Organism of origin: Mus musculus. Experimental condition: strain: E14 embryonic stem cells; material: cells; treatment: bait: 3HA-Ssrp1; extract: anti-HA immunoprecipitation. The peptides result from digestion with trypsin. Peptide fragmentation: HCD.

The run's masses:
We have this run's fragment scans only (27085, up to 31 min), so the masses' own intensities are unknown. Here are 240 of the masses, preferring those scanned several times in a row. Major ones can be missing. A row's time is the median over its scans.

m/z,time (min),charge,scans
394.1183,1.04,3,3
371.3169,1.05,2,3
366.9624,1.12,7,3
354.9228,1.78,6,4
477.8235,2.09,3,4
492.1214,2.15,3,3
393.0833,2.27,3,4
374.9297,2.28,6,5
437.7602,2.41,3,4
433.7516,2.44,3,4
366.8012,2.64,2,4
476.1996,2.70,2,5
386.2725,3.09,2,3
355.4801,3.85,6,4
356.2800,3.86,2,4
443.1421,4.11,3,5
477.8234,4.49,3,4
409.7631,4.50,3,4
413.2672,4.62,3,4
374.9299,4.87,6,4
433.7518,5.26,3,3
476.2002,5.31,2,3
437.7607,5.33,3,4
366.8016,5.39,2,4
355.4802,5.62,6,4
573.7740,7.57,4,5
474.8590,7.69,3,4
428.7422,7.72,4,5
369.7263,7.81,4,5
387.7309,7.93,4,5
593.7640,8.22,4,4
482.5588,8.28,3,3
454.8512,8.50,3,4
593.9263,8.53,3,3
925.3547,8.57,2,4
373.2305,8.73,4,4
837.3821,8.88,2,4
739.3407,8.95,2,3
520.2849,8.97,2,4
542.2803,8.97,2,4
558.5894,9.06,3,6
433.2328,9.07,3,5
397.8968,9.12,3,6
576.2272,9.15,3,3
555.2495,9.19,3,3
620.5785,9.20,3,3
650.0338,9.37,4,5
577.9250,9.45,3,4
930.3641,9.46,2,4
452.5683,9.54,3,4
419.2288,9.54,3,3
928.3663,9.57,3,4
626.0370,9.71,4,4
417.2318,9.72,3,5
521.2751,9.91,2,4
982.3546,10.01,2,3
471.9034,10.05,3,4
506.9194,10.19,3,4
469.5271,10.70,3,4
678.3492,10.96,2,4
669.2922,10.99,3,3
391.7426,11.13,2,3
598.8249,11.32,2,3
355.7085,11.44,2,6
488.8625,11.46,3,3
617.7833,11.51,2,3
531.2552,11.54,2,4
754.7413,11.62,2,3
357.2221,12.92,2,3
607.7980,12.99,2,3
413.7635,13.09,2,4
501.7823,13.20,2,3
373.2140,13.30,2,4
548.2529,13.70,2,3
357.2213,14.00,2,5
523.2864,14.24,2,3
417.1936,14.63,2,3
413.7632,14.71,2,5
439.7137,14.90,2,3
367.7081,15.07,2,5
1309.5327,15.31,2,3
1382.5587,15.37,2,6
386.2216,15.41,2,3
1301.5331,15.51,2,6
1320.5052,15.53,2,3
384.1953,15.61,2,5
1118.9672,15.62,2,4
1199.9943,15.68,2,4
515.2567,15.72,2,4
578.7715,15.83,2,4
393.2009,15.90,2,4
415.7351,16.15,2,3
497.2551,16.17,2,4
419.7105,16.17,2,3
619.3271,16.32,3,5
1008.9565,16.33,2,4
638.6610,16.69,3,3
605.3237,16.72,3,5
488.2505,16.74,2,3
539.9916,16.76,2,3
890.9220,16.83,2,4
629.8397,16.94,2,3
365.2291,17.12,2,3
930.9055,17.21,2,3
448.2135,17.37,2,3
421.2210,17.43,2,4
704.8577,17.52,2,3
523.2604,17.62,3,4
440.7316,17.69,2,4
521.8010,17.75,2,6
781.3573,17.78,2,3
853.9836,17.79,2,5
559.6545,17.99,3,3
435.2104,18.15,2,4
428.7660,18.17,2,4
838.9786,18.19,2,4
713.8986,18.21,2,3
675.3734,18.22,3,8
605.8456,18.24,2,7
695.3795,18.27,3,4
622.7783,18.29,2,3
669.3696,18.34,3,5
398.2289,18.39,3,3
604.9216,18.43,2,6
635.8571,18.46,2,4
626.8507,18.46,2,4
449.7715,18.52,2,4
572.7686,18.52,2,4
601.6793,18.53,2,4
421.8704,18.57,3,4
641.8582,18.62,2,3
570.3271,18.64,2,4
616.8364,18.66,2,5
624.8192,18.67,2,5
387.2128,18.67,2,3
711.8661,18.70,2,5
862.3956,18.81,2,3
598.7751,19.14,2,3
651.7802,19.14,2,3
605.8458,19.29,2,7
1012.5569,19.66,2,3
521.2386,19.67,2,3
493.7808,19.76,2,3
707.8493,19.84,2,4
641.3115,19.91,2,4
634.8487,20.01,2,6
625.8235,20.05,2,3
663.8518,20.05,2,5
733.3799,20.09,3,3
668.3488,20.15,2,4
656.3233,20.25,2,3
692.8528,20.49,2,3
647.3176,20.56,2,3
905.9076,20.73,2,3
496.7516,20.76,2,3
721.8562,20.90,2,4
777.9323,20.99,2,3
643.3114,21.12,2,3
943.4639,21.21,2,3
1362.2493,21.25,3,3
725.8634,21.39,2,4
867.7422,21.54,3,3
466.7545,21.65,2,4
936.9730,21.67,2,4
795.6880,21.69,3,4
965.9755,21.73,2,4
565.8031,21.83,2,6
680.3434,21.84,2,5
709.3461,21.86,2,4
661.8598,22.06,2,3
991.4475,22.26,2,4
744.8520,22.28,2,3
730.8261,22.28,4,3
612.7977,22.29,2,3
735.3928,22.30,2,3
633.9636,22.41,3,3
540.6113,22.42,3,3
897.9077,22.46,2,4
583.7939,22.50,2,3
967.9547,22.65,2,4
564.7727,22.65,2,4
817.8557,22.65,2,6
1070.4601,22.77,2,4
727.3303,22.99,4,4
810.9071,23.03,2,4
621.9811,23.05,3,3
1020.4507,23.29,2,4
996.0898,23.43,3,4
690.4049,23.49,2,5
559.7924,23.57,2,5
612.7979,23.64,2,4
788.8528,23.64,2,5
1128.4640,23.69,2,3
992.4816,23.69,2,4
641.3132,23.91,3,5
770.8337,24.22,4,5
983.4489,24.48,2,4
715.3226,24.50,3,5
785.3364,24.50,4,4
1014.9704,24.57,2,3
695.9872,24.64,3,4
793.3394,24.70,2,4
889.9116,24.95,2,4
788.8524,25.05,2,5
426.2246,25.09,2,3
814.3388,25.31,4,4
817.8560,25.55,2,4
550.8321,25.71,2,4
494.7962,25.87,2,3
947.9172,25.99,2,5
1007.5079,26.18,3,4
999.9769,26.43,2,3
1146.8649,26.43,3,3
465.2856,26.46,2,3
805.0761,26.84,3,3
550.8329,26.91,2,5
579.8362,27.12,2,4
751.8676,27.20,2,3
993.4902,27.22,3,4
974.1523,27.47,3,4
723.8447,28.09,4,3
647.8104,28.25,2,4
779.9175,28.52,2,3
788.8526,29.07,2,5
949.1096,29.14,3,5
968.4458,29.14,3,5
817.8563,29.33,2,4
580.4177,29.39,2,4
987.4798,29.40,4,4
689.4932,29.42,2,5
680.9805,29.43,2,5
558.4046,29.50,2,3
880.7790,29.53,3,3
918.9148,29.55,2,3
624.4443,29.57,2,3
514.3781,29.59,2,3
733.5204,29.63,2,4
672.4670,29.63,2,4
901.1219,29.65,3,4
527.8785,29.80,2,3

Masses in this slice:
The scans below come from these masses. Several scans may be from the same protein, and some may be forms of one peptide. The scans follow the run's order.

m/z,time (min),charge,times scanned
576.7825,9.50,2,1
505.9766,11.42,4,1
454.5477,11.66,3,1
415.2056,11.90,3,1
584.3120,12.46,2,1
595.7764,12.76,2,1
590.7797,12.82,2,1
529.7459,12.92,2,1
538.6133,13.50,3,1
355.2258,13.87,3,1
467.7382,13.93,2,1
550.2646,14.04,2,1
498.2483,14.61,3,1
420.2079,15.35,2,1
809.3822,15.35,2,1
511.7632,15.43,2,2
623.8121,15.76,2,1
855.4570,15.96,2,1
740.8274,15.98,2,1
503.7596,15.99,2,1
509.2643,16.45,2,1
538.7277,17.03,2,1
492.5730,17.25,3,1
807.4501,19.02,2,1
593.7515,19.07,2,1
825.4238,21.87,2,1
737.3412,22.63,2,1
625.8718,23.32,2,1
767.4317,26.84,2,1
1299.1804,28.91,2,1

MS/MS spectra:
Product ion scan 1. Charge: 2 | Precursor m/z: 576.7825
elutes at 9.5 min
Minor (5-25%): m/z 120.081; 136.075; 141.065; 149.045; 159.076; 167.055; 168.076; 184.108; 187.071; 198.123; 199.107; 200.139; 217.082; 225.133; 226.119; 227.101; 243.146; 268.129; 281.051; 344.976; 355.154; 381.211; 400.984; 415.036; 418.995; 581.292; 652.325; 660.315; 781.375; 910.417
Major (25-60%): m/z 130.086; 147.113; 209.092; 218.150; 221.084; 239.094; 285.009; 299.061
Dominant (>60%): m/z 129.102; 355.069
Assignment: NKEEAAEYAK
Conf.: very strong
Identified fragments: 129.102: y1-H2O | 147.113: y1 | 218.150: y2 | 130.086: y1-NH3 | 226.119: b2-NH3 | 910.417: y8 | 781.375: y7 | 136.075: imm(Y) | 381.211: y3 | 243.146: b2 | 200.139: y2-H2O | 652.325: y6 | 581.292: y5 | 355.154: b3-NH3 | 225.133: b2-H2O

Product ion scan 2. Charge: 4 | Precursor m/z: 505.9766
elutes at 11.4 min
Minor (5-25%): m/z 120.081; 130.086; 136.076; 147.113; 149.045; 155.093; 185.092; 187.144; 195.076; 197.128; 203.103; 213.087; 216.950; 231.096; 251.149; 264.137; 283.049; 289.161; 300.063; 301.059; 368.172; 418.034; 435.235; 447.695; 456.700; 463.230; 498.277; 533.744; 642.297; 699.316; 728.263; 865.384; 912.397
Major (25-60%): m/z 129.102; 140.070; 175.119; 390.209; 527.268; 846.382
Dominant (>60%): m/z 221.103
Assignment: SSTHC[+58.0055]PGPETEGPNAHSVR
Conf.: weak
Identified fragments: 175.119: y1 | 498.277: y4 | 728.263: b7

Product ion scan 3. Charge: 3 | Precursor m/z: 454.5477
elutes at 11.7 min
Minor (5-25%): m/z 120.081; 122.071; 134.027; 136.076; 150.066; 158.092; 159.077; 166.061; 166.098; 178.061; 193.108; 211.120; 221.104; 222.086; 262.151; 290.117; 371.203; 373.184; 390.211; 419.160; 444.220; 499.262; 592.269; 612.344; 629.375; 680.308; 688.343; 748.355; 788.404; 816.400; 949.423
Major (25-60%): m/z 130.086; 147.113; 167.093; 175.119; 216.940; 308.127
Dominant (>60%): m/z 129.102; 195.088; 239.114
Assignment: THTGERPFQC[+58.0055]K
Conf.: strong
Identified fragments: 239.114: b2 | 129.102: y1-H2O | 130.086: y1-NH3 | 147.113: y1 | 308.127: y2 | 211.120: a2 | 221.104: b2-H2O | 373.184: int PFQ | 120.081: imm(F) | 444.220: int TGER | 680.308: y5 | 419.160: y3-NH3 | 290.117: y2-H2O

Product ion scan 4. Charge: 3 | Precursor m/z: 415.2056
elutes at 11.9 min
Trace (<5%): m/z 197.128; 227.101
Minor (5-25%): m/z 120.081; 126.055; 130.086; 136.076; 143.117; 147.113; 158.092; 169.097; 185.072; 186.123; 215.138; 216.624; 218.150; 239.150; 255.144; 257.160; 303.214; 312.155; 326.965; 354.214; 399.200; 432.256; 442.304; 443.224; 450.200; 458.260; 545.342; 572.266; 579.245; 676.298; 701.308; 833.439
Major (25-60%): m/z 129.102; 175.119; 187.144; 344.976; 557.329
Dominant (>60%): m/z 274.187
Assignment: GKAPVDPEC[+58.0055]AAK
Conf.: strong
Identified fragments: 129.102: y1-H2O | 147.113: y1 | 130.086: y1-NH3 | 257.160: b3 | 120.081: b3-H2O++ | 676.298: y6 | 450.200: y4 | 239.150: b3-H2O | 354.214: b4 | 218.150: y2 | 186.123: b2 | 169.097: b2-NH3 | 579.245: y5

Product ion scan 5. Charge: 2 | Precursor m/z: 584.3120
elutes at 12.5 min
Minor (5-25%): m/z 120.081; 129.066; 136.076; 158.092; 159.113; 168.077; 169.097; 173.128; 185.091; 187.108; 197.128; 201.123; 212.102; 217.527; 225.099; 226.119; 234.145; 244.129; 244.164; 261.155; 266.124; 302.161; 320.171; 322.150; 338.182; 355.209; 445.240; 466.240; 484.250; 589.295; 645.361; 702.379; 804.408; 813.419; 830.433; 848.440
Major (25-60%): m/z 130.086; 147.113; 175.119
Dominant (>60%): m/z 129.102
Assignment: LSHQLGSPSNK
Conf.: very strong
Identified fragments: 129.102: y1-H2O | 147.113: y1 | 130.086: y1-NH3 | 702.379: y7 | 445.240: y4 | 338.182: b3 | 589.295: y6 | 466.240: b4 | 173.128: a2 | 320.171: b3-H2O | 261.155: y2 | 830.433: y8 | 813.419: y8-NH3 | 201.123: b2 | 244.129: y2-NH3 | 484.250: y9++

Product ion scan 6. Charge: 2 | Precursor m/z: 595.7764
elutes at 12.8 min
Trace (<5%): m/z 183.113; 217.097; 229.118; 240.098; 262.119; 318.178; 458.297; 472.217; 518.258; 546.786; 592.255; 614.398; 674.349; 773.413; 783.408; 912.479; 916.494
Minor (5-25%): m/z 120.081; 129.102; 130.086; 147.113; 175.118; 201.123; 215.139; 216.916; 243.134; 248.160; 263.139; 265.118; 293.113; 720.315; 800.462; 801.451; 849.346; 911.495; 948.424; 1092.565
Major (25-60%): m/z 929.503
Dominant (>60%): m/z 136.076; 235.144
Assignment: LEVEQQQC[+58.0055]R
Conf.: strong
Identified fragments: 243.134: b2 | 215.139: a2 | 175.118: y1 | 948.424: y7 | 849.346: y6 | 720.315: y5 | 592.255: y4

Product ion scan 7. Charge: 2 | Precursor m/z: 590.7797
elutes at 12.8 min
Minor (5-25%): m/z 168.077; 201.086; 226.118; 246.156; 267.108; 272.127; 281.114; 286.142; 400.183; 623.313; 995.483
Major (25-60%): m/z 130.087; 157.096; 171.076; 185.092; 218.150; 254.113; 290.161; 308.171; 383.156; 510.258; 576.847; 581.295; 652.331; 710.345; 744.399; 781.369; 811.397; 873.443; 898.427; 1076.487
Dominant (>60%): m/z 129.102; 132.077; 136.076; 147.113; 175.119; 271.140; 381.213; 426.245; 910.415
Relative to scan 1, the neutral mass is about 27.99 Da heavier. Recurring here: that scan's y1, y2, y3, y5, y6, y7 and y8. Moved by the same mass: that scan's b2 to 271.140.
Assignment: NK(fo)EEAAEYAK
Conf.: strong
Identified fragments: 129.102: y1-H2O | 271.140: b2 | 136.076: imm(Y) | 147.113: y1 | 381.213: y3 | 910.415: y8 | 218.150: y2 | 781.369: y7 | 130.087: y1-NH3 | 254.113: b2-NH3 | 652.331: y6 | 581.295: y5 | 383.156: b3-NH3 | 510.258: y4 | 201.086: int EA | 400.183: b3 | 286.142: int K(fo)E

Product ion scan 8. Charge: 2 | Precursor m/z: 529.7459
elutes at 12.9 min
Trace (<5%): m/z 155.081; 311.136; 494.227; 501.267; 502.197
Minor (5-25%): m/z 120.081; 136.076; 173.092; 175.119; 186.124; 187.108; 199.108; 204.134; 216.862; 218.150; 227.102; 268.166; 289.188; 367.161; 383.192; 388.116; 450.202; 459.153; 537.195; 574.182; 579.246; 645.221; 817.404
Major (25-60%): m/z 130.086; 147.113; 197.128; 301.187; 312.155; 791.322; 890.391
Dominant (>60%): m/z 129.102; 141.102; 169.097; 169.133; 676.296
Relative to scan 4, this peptide measures about 185.12 Da lighter. Recurring here: scan 4's y1, y2, y4, y5 and y6. Moved by the same mass: that scan's b4 to 169.097 (b2 here).
Assignment: APVDPEC[+58.0055]AAK
Conf.: strong
Identified fragments: 676.296: y6 | 129.102: y1-H2O | 169.133: int PV-CO | 141.102: a2 | 169.097: b2 | 791.322: y7 | 312.155: int PVD | 147.113: y1 | 197.128: int PV | 890.391: y8 | 130.086: y1-NH3 | 450.202: y4 | 383.192: b4 | 227.102: int PE | 218.150: y2 | 388.116: int PEC[+58.0055] | 459.153: int PEC[+58.0055]A | 289.188: y3 | 268.166: b3 | 199.108: int PE-CO | 579.246: y5 | 494.227: y9++

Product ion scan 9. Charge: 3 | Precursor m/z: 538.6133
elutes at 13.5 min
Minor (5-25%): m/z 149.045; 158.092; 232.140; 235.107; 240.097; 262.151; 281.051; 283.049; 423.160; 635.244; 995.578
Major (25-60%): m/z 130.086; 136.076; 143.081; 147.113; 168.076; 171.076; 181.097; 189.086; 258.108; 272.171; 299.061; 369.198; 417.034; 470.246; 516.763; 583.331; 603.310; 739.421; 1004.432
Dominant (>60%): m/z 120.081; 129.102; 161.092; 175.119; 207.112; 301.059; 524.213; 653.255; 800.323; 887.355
Assignment: unassigned

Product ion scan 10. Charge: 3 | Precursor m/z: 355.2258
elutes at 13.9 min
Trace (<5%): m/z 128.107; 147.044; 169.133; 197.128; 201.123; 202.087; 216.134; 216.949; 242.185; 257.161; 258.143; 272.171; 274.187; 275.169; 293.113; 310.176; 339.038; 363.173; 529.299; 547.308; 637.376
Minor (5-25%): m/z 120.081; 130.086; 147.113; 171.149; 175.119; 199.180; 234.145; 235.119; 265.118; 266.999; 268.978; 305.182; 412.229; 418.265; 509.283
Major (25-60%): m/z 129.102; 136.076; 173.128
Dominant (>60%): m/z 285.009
Assignment: SLLLKPHQK
Conf.: very strong
Identified fragments: 173.128: a2 | 129.102: y1-H2O | 509.283: y4 | 147.113: y1 | 130.086: y1-NH3 | 412.229: y3 | 201.123: b2 | 258.143: y2-NH3 | 637.376: y5 | 275.169: y2 | 257.161: y2-H2O

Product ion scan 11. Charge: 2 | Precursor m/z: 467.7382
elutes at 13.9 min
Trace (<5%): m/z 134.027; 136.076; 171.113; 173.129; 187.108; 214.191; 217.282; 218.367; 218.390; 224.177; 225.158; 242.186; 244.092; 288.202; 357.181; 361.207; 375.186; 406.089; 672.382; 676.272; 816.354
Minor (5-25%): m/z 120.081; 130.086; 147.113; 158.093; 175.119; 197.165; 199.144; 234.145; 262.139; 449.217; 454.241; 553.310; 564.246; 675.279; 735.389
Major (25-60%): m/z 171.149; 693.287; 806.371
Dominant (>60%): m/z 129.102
Assignment: KIEDC[+58.0055]IR
Conf.: strong
Identified fragments: 693.287: y5 | 806.371: y6 | 175.119: y1 | 449.217: y3 | 564.246: y4 | 675.279: y5-H2O | 158.093: y1-NH3 | 225.158: b2-NH3 | 224.177: b2-H2O | 288.202: y2 | 406.089: int EDC[+58.0055] | 242.186: b2 | 214.191: a2

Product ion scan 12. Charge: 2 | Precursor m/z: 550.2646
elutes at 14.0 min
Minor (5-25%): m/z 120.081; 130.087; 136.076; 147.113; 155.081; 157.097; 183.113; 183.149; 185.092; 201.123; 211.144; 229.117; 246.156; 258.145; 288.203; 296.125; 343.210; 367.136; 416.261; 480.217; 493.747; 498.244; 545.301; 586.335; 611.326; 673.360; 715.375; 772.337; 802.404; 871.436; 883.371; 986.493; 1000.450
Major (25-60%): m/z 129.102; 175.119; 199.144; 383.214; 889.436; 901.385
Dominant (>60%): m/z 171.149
Assignment: VVEC[+58.0055]LDHAR
Conf.: strong
Identified fragments: 171.149: a2 | 901.385: y7 | 383.214: y3 | 175.119: y1 | 199.144: b2 | 772.337: y6 | 498.244: y4 | 201.123: int VE-CO | 611.326: y5 | 246.156: y2 | 229.117: int VE | 883.371: y7-H2O | 1000.450: y8

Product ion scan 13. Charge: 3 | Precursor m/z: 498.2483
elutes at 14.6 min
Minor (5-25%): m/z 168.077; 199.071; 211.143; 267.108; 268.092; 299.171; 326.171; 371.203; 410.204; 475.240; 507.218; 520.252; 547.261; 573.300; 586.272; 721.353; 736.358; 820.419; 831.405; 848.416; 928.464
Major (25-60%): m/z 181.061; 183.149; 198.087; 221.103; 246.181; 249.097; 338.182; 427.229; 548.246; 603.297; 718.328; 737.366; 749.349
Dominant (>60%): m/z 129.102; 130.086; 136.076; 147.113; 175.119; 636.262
Assignment: QGLEHPLDQHYR
Conf.: very strong
Identified fragments: 136.076: imm(Y) | 175.119: y1 | 338.182: y2 | 718.328: y5 | 548.246: b5-NH3 | 603.297: y4 | 928.464: y7 | 168.077: b2-H2O | 410.204: b4-H2O | 475.240: y3 | 831.405: y6 | 547.261: b5-H2O | 586.272: y4-NH3 | 299.171: b3 | 326.171: int PLD

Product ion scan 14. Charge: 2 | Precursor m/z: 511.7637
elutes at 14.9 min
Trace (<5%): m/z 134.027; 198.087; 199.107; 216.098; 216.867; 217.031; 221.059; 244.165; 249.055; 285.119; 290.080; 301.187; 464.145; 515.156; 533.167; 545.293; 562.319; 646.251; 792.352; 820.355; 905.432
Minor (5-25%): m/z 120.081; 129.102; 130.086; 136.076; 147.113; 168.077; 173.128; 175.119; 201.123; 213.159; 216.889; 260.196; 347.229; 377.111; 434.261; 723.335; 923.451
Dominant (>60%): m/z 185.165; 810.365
Assignment: VLSC[+58.0055]QSSLK
Conf.: strong
Identified fragments: 185.165: a2 | 810.365: y7 | 129.102: y1-H2O | 213.159: b2 | 147.113: y1 | 130.086: y1-NH3 | 434.261: y4 | 923.451: y8 | 173.128: int LS-CO | 723.335: y6 | 347.229: y3 | 260.196: y2 | 201.123: int LS | 377.111: int SC[+58.0055]Q | 562.319: y5 | 221.059: int SC[+58.0055]-CO | 792.352: y7-H2O | 290.080: int C[+58.0055]Q | 545.293: y5-NH3 | 216.098: int QS | 464.145: int SC[+58.0055]QS | 249.055: int SC[+58.0055] | 198.087: int QS-H2O | 905.432: y8-H2O

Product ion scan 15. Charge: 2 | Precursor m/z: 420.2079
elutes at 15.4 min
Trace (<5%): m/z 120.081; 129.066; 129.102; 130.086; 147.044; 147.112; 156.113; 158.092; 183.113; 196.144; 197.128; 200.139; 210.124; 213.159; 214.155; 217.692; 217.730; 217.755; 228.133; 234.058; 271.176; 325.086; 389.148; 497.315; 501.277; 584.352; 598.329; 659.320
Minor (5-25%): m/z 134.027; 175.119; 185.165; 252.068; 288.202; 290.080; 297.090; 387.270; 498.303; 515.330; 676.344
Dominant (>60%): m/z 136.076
Assignment: YC[+58.0055]AGLVR
Conf.: strong
Competing matches: YC[+58.0055]AGVLR [very weak]
The peaks leave doubt about the order of one residue pair.
Identified fragments (top candidate): 136.076: imm(Y) | 297.090: a2 | 175.119: y1 | 676.344: y6 | 515.330: y5 | 387.270: y3 | 290.080: int C[+58.0055]AG | 498.303: y5-NH3 | 185.165: int LV-CO | 158.092: y1-NH3 | 325.086: b2 | 213.159: int LV | 659.320: y6-NH3 | 129.066: int AG

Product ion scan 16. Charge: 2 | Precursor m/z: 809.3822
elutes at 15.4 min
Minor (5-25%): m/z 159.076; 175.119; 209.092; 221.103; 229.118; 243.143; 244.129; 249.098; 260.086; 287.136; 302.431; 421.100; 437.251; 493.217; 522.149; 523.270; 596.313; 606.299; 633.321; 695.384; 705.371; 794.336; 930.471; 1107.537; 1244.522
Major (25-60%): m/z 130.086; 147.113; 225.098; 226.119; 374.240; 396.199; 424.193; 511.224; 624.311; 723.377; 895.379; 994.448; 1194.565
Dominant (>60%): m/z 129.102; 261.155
Assignment: TGQHSLVTC[+58.0055]SGDLNK
Conf.: strong
Identified fragments: 129.102: y1-H2O | 261.155: y2 | 511.224: b5 | 723.377: b7 | 147.113: y1 | 374.240: y3 | 895.379: y8 | 396.199: a4 | 424.193: b4 | 994.448: y9 | 225.098: int HS | 1194.565: y11 | 624.311: b6 | 130.086: y1-NH3 | 606.299: b6-H2O | 244.129: y2-NH3 | 794.336: y7 | 493.217: b9++ | 1107.537: y10 | 1244.522: b12 | 287.136: b3 | 633.321: y6 | 260.086: int SGD | 705.371: b7-H2O | 243.143: y2-H2O | 437.251: int HSLV | 229.118: int DL | 421.100: int C[+58.0055]SGD | 159.076: b2 | 596.313: a6 | 695.384: a7

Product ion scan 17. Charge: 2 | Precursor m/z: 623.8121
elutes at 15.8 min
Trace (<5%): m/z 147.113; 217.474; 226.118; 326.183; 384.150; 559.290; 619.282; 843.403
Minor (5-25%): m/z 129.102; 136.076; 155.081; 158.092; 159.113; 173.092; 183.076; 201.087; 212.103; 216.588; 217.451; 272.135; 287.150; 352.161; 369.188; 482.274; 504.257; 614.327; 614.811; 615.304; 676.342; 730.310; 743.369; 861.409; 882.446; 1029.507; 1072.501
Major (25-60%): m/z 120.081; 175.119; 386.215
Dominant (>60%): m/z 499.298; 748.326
Assignment: EAFREDLPNR
Conf.: very strong
Identified fragments: 499.298: y4 | 748.326: b6 | 175.119: y1 | 120.081: imm(F) | 386.215: y3 | 369.188: y3-NH3 | 861.409: b7 | 743.369: y6 | 173.092: a2 | 212.103: int PN | 201.087: b2 | 730.310: b6-H2O | 614.327: y5 | 615.304: precursor-NH3++ | 1072.501: b9 | 158.092: y1-NH3 | 272.135: y2-NH3 | 482.274: y4-NH3 | 882.446: y7-NH3 | 614.811: precursor-H2O++ | 504.257: b4 | 183.076: b2-H2O | 1029.507: y8-NH3 | 559.290: y9++ | 843.403: b7-H2O

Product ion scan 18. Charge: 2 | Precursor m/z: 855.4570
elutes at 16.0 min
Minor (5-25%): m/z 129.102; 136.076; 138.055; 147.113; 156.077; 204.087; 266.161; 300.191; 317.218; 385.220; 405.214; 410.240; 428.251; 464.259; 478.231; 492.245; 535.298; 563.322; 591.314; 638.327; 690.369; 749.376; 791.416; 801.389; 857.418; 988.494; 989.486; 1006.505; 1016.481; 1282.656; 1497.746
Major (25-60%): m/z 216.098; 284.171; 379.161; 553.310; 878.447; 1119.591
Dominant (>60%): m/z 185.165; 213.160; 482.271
Assignment: VISQYLQSTHAPTHK
Conf.: very strong
Identified fragments: 185.165: a2 | 482.271: y4 | 213.160: b2 | 216.098: int SQ | 379.161: int SQY | 553.310: y5 | 1119.591: y10 | 878.447: y8 | 284.171: y2 | 1006.505: y9 | 989.486: y9-NH3 | 1282.656: y11 | 464.259: y4-H2O | 690.369: y6 | 591.314: b5 | 492.245: int ISQY | 791.416: y7 | 1497.746: y13 | 266.161: y2-H2O | 129.102: y1-H2O | 428.251: b4 | 410.240: b4-H2O | 749.376: y13++ | 988.494: y9-H2O | 147.113: y1 | 136.076: imm(Y) | 300.191: b3 | 405.214: int QYL | 385.220: y3 | 535.298: y5-H2O | 563.322: a5

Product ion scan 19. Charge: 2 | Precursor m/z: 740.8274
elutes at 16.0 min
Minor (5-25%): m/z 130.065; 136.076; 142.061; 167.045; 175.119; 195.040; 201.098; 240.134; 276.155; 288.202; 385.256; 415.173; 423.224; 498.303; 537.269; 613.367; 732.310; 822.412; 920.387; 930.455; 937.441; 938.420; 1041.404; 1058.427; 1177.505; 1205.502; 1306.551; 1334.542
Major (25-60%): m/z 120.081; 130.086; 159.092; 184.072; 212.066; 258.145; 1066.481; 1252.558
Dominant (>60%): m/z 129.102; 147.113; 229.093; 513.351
Assignment: NNWEDRENFEK
Conf.: very strong
Identified fragments: 129.102: y1-H2O | 229.093: b2 | 147.113: y1 | 130.086: y1-NH3 | 120.081: imm(F) | 159.092: imm(W) | 258.145: y2-H2O | 212.066: b2-NH3 | 1066.481: y8 | 1252.558: y9 | 276.155: y2 | 1058.427: b8 | 1334.542: b10 | 1177.505: a9 | 822.412: y6 | 937.441: y7 | 732.310: precursor-NH3++ | 415.173: b3 | 423.224: y3 | 1306.551: a10 | 1205.502: b9 | 1041.404: b8-NH3 | 201.098: a2 | 537.269: y4

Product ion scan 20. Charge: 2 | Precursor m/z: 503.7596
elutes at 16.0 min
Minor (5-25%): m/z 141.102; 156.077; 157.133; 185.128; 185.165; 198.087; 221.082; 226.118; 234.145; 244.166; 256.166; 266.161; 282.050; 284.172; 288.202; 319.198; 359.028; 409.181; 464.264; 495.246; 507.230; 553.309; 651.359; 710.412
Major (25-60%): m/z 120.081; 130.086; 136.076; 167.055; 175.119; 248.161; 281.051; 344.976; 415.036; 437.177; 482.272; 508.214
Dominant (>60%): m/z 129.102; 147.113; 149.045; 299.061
Against scan 18, the neutral mass is about 703.39 Da lighter. Recurring here: scan 18's y1, y2, y4 and y5.
Assignment: QSTHAPTHK
Conf.: very strong
Identified fragments: 129.102: y1-H2O | 147.113: y1 | 130.086: y1-NH3 | 437.177: b4-NH3 | 482.272: y4 | 508.214: b5-NH3 | 553.309: y5 | 284.172: y2 | 266.161: y2-H2O | 198.087: b2-H2O | 495.246: precursor-NH3++ | 507.230: b5-H2O | 464.264: y4-H2O

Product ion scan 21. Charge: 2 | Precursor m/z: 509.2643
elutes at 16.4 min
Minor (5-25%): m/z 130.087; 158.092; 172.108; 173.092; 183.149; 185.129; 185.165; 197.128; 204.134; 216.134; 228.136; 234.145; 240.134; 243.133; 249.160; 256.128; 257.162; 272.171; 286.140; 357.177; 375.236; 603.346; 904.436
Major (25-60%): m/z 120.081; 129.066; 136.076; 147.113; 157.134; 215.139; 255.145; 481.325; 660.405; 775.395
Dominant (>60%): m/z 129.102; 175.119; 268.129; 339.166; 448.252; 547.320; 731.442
Assignment: LEGDLDTVR
Conf.: very strong
Identified fragments: 175.119: y1 | 775.395: y7 | 215.139: a2 | 158.092: y1-NH3 | 375.236: y3 | 603.346: y5 | 904.436: y8 | 243.133: b2 | 257.162: y2-NH3

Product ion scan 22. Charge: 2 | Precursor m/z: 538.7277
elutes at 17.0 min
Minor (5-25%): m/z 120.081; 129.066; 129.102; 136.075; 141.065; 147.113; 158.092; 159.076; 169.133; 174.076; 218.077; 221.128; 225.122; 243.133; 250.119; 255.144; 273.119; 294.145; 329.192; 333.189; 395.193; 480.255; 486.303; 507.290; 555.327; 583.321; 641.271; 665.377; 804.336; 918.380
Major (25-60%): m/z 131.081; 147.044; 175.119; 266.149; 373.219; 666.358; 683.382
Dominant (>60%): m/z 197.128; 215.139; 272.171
Assignment: SANYC[+58.0055]FASR
Conf.: strong
Identified fragments: 131.081: a2 | 175.119: y1 | 641.271: y5 | 159.076: b2 | 120.081: imm(F) | 136.075: imm(Y) | 480.255: y4 | 333.189: y3 | 141.065: b2-H2O | 804.336: y6 | 158.092: y1-NH3 | 918.380: y7 | 273.119: b3

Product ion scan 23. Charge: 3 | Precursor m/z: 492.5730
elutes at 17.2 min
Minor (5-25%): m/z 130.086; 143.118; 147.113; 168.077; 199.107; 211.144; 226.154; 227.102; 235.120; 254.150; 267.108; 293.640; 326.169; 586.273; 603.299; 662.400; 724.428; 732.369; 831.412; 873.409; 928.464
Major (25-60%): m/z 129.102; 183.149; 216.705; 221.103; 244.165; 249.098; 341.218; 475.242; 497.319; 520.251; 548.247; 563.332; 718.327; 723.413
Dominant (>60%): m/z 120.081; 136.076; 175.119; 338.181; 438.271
Relative to scan 13, this peptide measures about 17.03 Da lighter. Shared peaks include that scan's y1, y2, y3, y4, y5, y6 and y7.
Assignment: (pyro)-QGLEHPLDQHYR
Conf.: very strong
Identified fragments: 136.076: imm(Y) | 175.119: y1 | 338.181: y2 | 475.242: y3 | 548.247: b5 | 718.327: y5 | 520.251: a5 | 586.273: y4-NH3 | 603.299: y4 | 928.464: y7 | 326.169: int PLD | 254.150: a3 | 873.409: b8 | 831.412: y6 | 293.640: y4-NH3++

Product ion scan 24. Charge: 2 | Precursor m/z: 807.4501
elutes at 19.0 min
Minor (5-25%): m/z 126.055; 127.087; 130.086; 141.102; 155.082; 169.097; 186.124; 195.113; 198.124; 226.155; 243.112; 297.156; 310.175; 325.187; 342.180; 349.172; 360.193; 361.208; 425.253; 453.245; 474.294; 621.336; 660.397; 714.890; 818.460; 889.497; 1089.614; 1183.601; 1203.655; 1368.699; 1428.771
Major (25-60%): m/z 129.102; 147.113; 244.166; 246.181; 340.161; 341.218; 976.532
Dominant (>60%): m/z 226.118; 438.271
Assignment: GKPQNLSASASVLDVK
Conf.: very strong
Identified fragments: 129.102: y1-H2O | 246.181: y2 | 340.161: int PQN | 147.113: y1 | 976.532: y10 | 361.208: y3 | 1203.655: y12 | 453.245: int PQNL | 130.086: y1-NH3 | 186.124: b2 | 474.294: y4 | 714.890: y14++ | 889.497: y9 | 818.460: y8 | 1089.614: y11 | 169.097: b2-NH3 | 660.397: y6 | 1428.771: y14 | 621.336: b6-NH3 | 1368.699: b14

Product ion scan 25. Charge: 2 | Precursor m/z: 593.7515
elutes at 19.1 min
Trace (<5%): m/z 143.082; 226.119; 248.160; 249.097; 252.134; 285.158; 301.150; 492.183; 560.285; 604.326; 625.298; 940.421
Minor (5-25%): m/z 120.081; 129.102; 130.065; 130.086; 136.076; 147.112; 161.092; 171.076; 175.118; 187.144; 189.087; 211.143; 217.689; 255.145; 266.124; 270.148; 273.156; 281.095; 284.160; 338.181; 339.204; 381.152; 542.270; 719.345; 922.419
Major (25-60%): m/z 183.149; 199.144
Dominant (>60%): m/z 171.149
Assignment: C[+58.0055]FEISDADTK
Conf.: weak
Identified fragments: 281.095: a2 | 129.102: y1-H2O | 120.081: imm(F) | 147.112: y1 | 130.086: y1-NH3 | 266.124: y5-H2O++ | 248.160: y2

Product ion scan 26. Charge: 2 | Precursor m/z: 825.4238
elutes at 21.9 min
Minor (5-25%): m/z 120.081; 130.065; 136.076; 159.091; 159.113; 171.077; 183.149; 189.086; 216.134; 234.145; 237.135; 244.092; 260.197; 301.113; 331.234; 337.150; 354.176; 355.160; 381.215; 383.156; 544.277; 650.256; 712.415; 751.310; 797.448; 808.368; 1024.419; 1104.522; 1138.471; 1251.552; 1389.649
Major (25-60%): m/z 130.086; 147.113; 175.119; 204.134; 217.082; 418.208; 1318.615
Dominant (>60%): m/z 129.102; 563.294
Assignment: RQVQSLTC[+58.0055]EVDALK at M+2
Conf.: weak
Competing matches: RQ[+0.9840]VQSLTC[+58.0055]EVDALK at M+1 [very weak]; RQVQ[+0.9840]SLTC[+58.0055]EVDALK at M+1 [very weak]
The extra dalton could be deamidation or an isotope peak.
Identified fragments (top candidate): 129.102: y1-H2O | 147.113: y1 | 130.086: y1-NH3 | 260.197: y2 | 331.234: y3 | 712.415: b6

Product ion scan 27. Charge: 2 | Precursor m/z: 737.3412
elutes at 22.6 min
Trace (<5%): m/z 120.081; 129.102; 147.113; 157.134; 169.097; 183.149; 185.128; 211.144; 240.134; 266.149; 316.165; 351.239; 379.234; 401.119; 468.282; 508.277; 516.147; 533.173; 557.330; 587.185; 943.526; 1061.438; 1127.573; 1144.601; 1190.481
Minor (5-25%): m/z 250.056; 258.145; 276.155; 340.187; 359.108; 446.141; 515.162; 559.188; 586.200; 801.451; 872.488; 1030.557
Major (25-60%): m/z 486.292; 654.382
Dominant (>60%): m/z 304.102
Assignment: ALVEAC[+58.0055]NEFYTR
Conf.: strong
Identified fragments: 185.128: b2 | 157.134: a2 | 1061.438: y8 | 120.081: imm(F) | 1190.481: y9

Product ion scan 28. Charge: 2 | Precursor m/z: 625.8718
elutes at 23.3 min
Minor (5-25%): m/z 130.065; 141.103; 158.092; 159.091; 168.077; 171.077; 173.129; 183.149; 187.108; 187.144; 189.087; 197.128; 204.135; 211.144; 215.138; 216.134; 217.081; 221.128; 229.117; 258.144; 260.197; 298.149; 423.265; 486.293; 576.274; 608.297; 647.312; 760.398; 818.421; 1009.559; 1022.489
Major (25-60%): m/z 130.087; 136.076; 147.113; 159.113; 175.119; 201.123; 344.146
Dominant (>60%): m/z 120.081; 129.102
Assignment: KLGTDSILYLK
Conf.: very strong
Identified fragments: 129.102: y1-H2O | 136.076: imm(Y) | 147.113: y1 | 130.087: y1-NH3 | 260.197: y2 | 258.144: b5++ | 1009.559: y9 | 423.265: y3

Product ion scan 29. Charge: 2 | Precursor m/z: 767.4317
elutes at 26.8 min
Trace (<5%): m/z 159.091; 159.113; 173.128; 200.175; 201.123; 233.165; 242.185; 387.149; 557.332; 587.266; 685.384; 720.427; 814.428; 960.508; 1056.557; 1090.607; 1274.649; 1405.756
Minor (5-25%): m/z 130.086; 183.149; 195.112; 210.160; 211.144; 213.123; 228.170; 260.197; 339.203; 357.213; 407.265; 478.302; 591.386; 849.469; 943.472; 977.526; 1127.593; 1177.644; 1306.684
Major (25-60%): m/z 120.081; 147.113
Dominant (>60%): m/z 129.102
Assignment: KVESLQEEIAFLK
Conf.: very strong
Identified fragments: 129.102: y1-H2O | 120.081: imm(F) | 147.113: y1 | 130.086: y1-NH3 | 260.197: y2 | 478.302: y4 | 407.265: y3 | 943.472: b8 | 1306.684: y11 | 1127.593: b10 | 228.170: b2 | 210.160: b2-H2O | 357.213: b3 | 211.144: b2-NH3 | 339.203: b3-H2O | 1177.644: y10 | 849.469: y7 | 591.386: y5 | 977.526: y8 | 387.149: int QEE | 201.123: int SL | 200.175: a2 | 1056.557: b9 | 1405.756: y12 | 242.185: y2-H2O | 557.332: b5 | 814.428: b7 | 173.128: int SL-CO | 1090.607: y9 | 720.427: y6 | 960.508: y8-NH3 | 685.384: b6

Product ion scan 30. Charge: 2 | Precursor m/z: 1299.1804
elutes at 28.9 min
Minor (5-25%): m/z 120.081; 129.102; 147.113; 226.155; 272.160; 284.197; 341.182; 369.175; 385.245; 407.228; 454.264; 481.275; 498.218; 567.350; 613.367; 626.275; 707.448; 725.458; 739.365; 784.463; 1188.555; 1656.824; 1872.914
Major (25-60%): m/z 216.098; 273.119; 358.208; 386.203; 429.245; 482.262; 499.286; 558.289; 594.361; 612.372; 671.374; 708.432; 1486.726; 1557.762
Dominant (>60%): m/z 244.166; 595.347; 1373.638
Assignment: NTGLLLLSEVALGQC[+58.0055]NELLEANPK
Conf.: strong
Identified fragments: 244.166: y2 | 1373.638: y12 | 595.347: b6-NH3 | 386.203: b4 | 558.289: y5 | 216.098: b2 | 358.208: y3 | 482.262: b5-NH3 | 499.286: b5 | 273.119: b3 | 708.432: b7-NH3 | 1557.762: y14 | 612.372: b6 | 429.245: y4 | 594.361: b6-H2O | 671.374: y6 | 1486.726: y13 | 369.175: b4-NH3 | 341.182: y3-NH3 | 1872.914: y17 | 147.113: y1 | 129.102: y1-H2O | 481.275: b5-H2O | 1188.555: y10 | 226.155: y2-H2O | 725.458: b7 | 707.448: b7-H2O | 784.463: y7 | 1656.824: y15 | 284.197: int GLL | 272.160: int TGL | 385.245: int TGLL

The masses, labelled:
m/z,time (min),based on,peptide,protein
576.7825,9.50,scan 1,NKEEAAEYAK,Rps6
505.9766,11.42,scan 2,SSTHC[+58.0055]PGPETEGPNAHSVR (uncertain),"Eral1, if the peptide is right"
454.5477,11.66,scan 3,THTGERPFQC[+58.0055]K,Sall4
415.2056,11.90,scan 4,GKAPVDPEC[+58.0055]AAK,Parp2
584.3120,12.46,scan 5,LSHQLGSPSNK,Sall4
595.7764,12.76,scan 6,LEVEQQQC[+58.0055]R,Cntrob
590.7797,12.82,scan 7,NK(fo)EEAAEYAK,Rps6
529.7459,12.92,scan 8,APVDPEC[+58.0055]AAK,Parp2
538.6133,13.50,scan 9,not assigned,-
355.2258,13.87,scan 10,SLLLKPHQK,Plk1
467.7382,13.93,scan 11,KIEDC[+58.0055]IR,Parp2
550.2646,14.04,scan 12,VVEC[+58.0055]LDHAR,Clk3
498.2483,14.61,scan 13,QGLEHPLDQHYR,Parp2
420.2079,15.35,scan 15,YC[+58.0055]AGLVR,Eral1
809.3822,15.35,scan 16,TGQHSLVTC[+58.0055]SGDLNK,Parp2
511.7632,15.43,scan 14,VLSC[+58.0055]QSSLK,Sall4
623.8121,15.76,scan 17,EAFREDLPNR,Parp2
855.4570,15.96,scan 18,VISQYLQSTHAPTHK,Parp2
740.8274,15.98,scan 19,NNWEDRENFEK,Parp2
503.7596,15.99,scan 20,QSTHAPTHK,Parp2
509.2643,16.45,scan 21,LEGDLDTVR,Cntrob
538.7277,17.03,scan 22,SANYC[+58.0055]FASR,Parp2
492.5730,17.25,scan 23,(pyro)-QGLEHPLDQHYR,Parp2
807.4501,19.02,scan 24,GKPQNLSASASVLDVK,Sall4
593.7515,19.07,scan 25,C[+58.0055]FEISDADTK (uncertain),"Plk1, if the peptide is right"
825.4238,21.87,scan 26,RQVQSLTC[+58.0055]EVDALK at M+2 (uncertain),"Vim, if the peptide is right"
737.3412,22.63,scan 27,ALVEAC[+58.0055]NEFYTR,Parp2
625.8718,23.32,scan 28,KLGTDSILYLK,Sall4
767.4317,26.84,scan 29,KVESLQEEIAFLK,Vim
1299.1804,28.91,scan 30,NTGLLLLSEVALGQC[+58.0055]NELLEANPK,Parp2

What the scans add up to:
- Scans 3, 5, 14, 24 and 28: 5 peptides of Sal-like protein 4 (Sall4, Q8BX22). These scans cover residues 116-126, 141-151, 362-377, 581-589 and 594-604 of its 1067 residues.
- Scans 4, 8, 11, 13, 16, 17, 18, 19, 20, 22, 23, 27 and 30: 12 peptides of Poly [ADP-ribose] polymerase 2 (Parp2, O88554). These scans cover residues 70-81, 137-151, 166-176, 260-266, 273-284, 328-339, 357-371, 390-399, 446-454 and 457-480 of its 559 residues.
- Scans 6 and 21: 2 peptides of Centrobin (Cntrob, Q8CB62). These scans cover residues 315-323 and 410-418 of its 887 residues.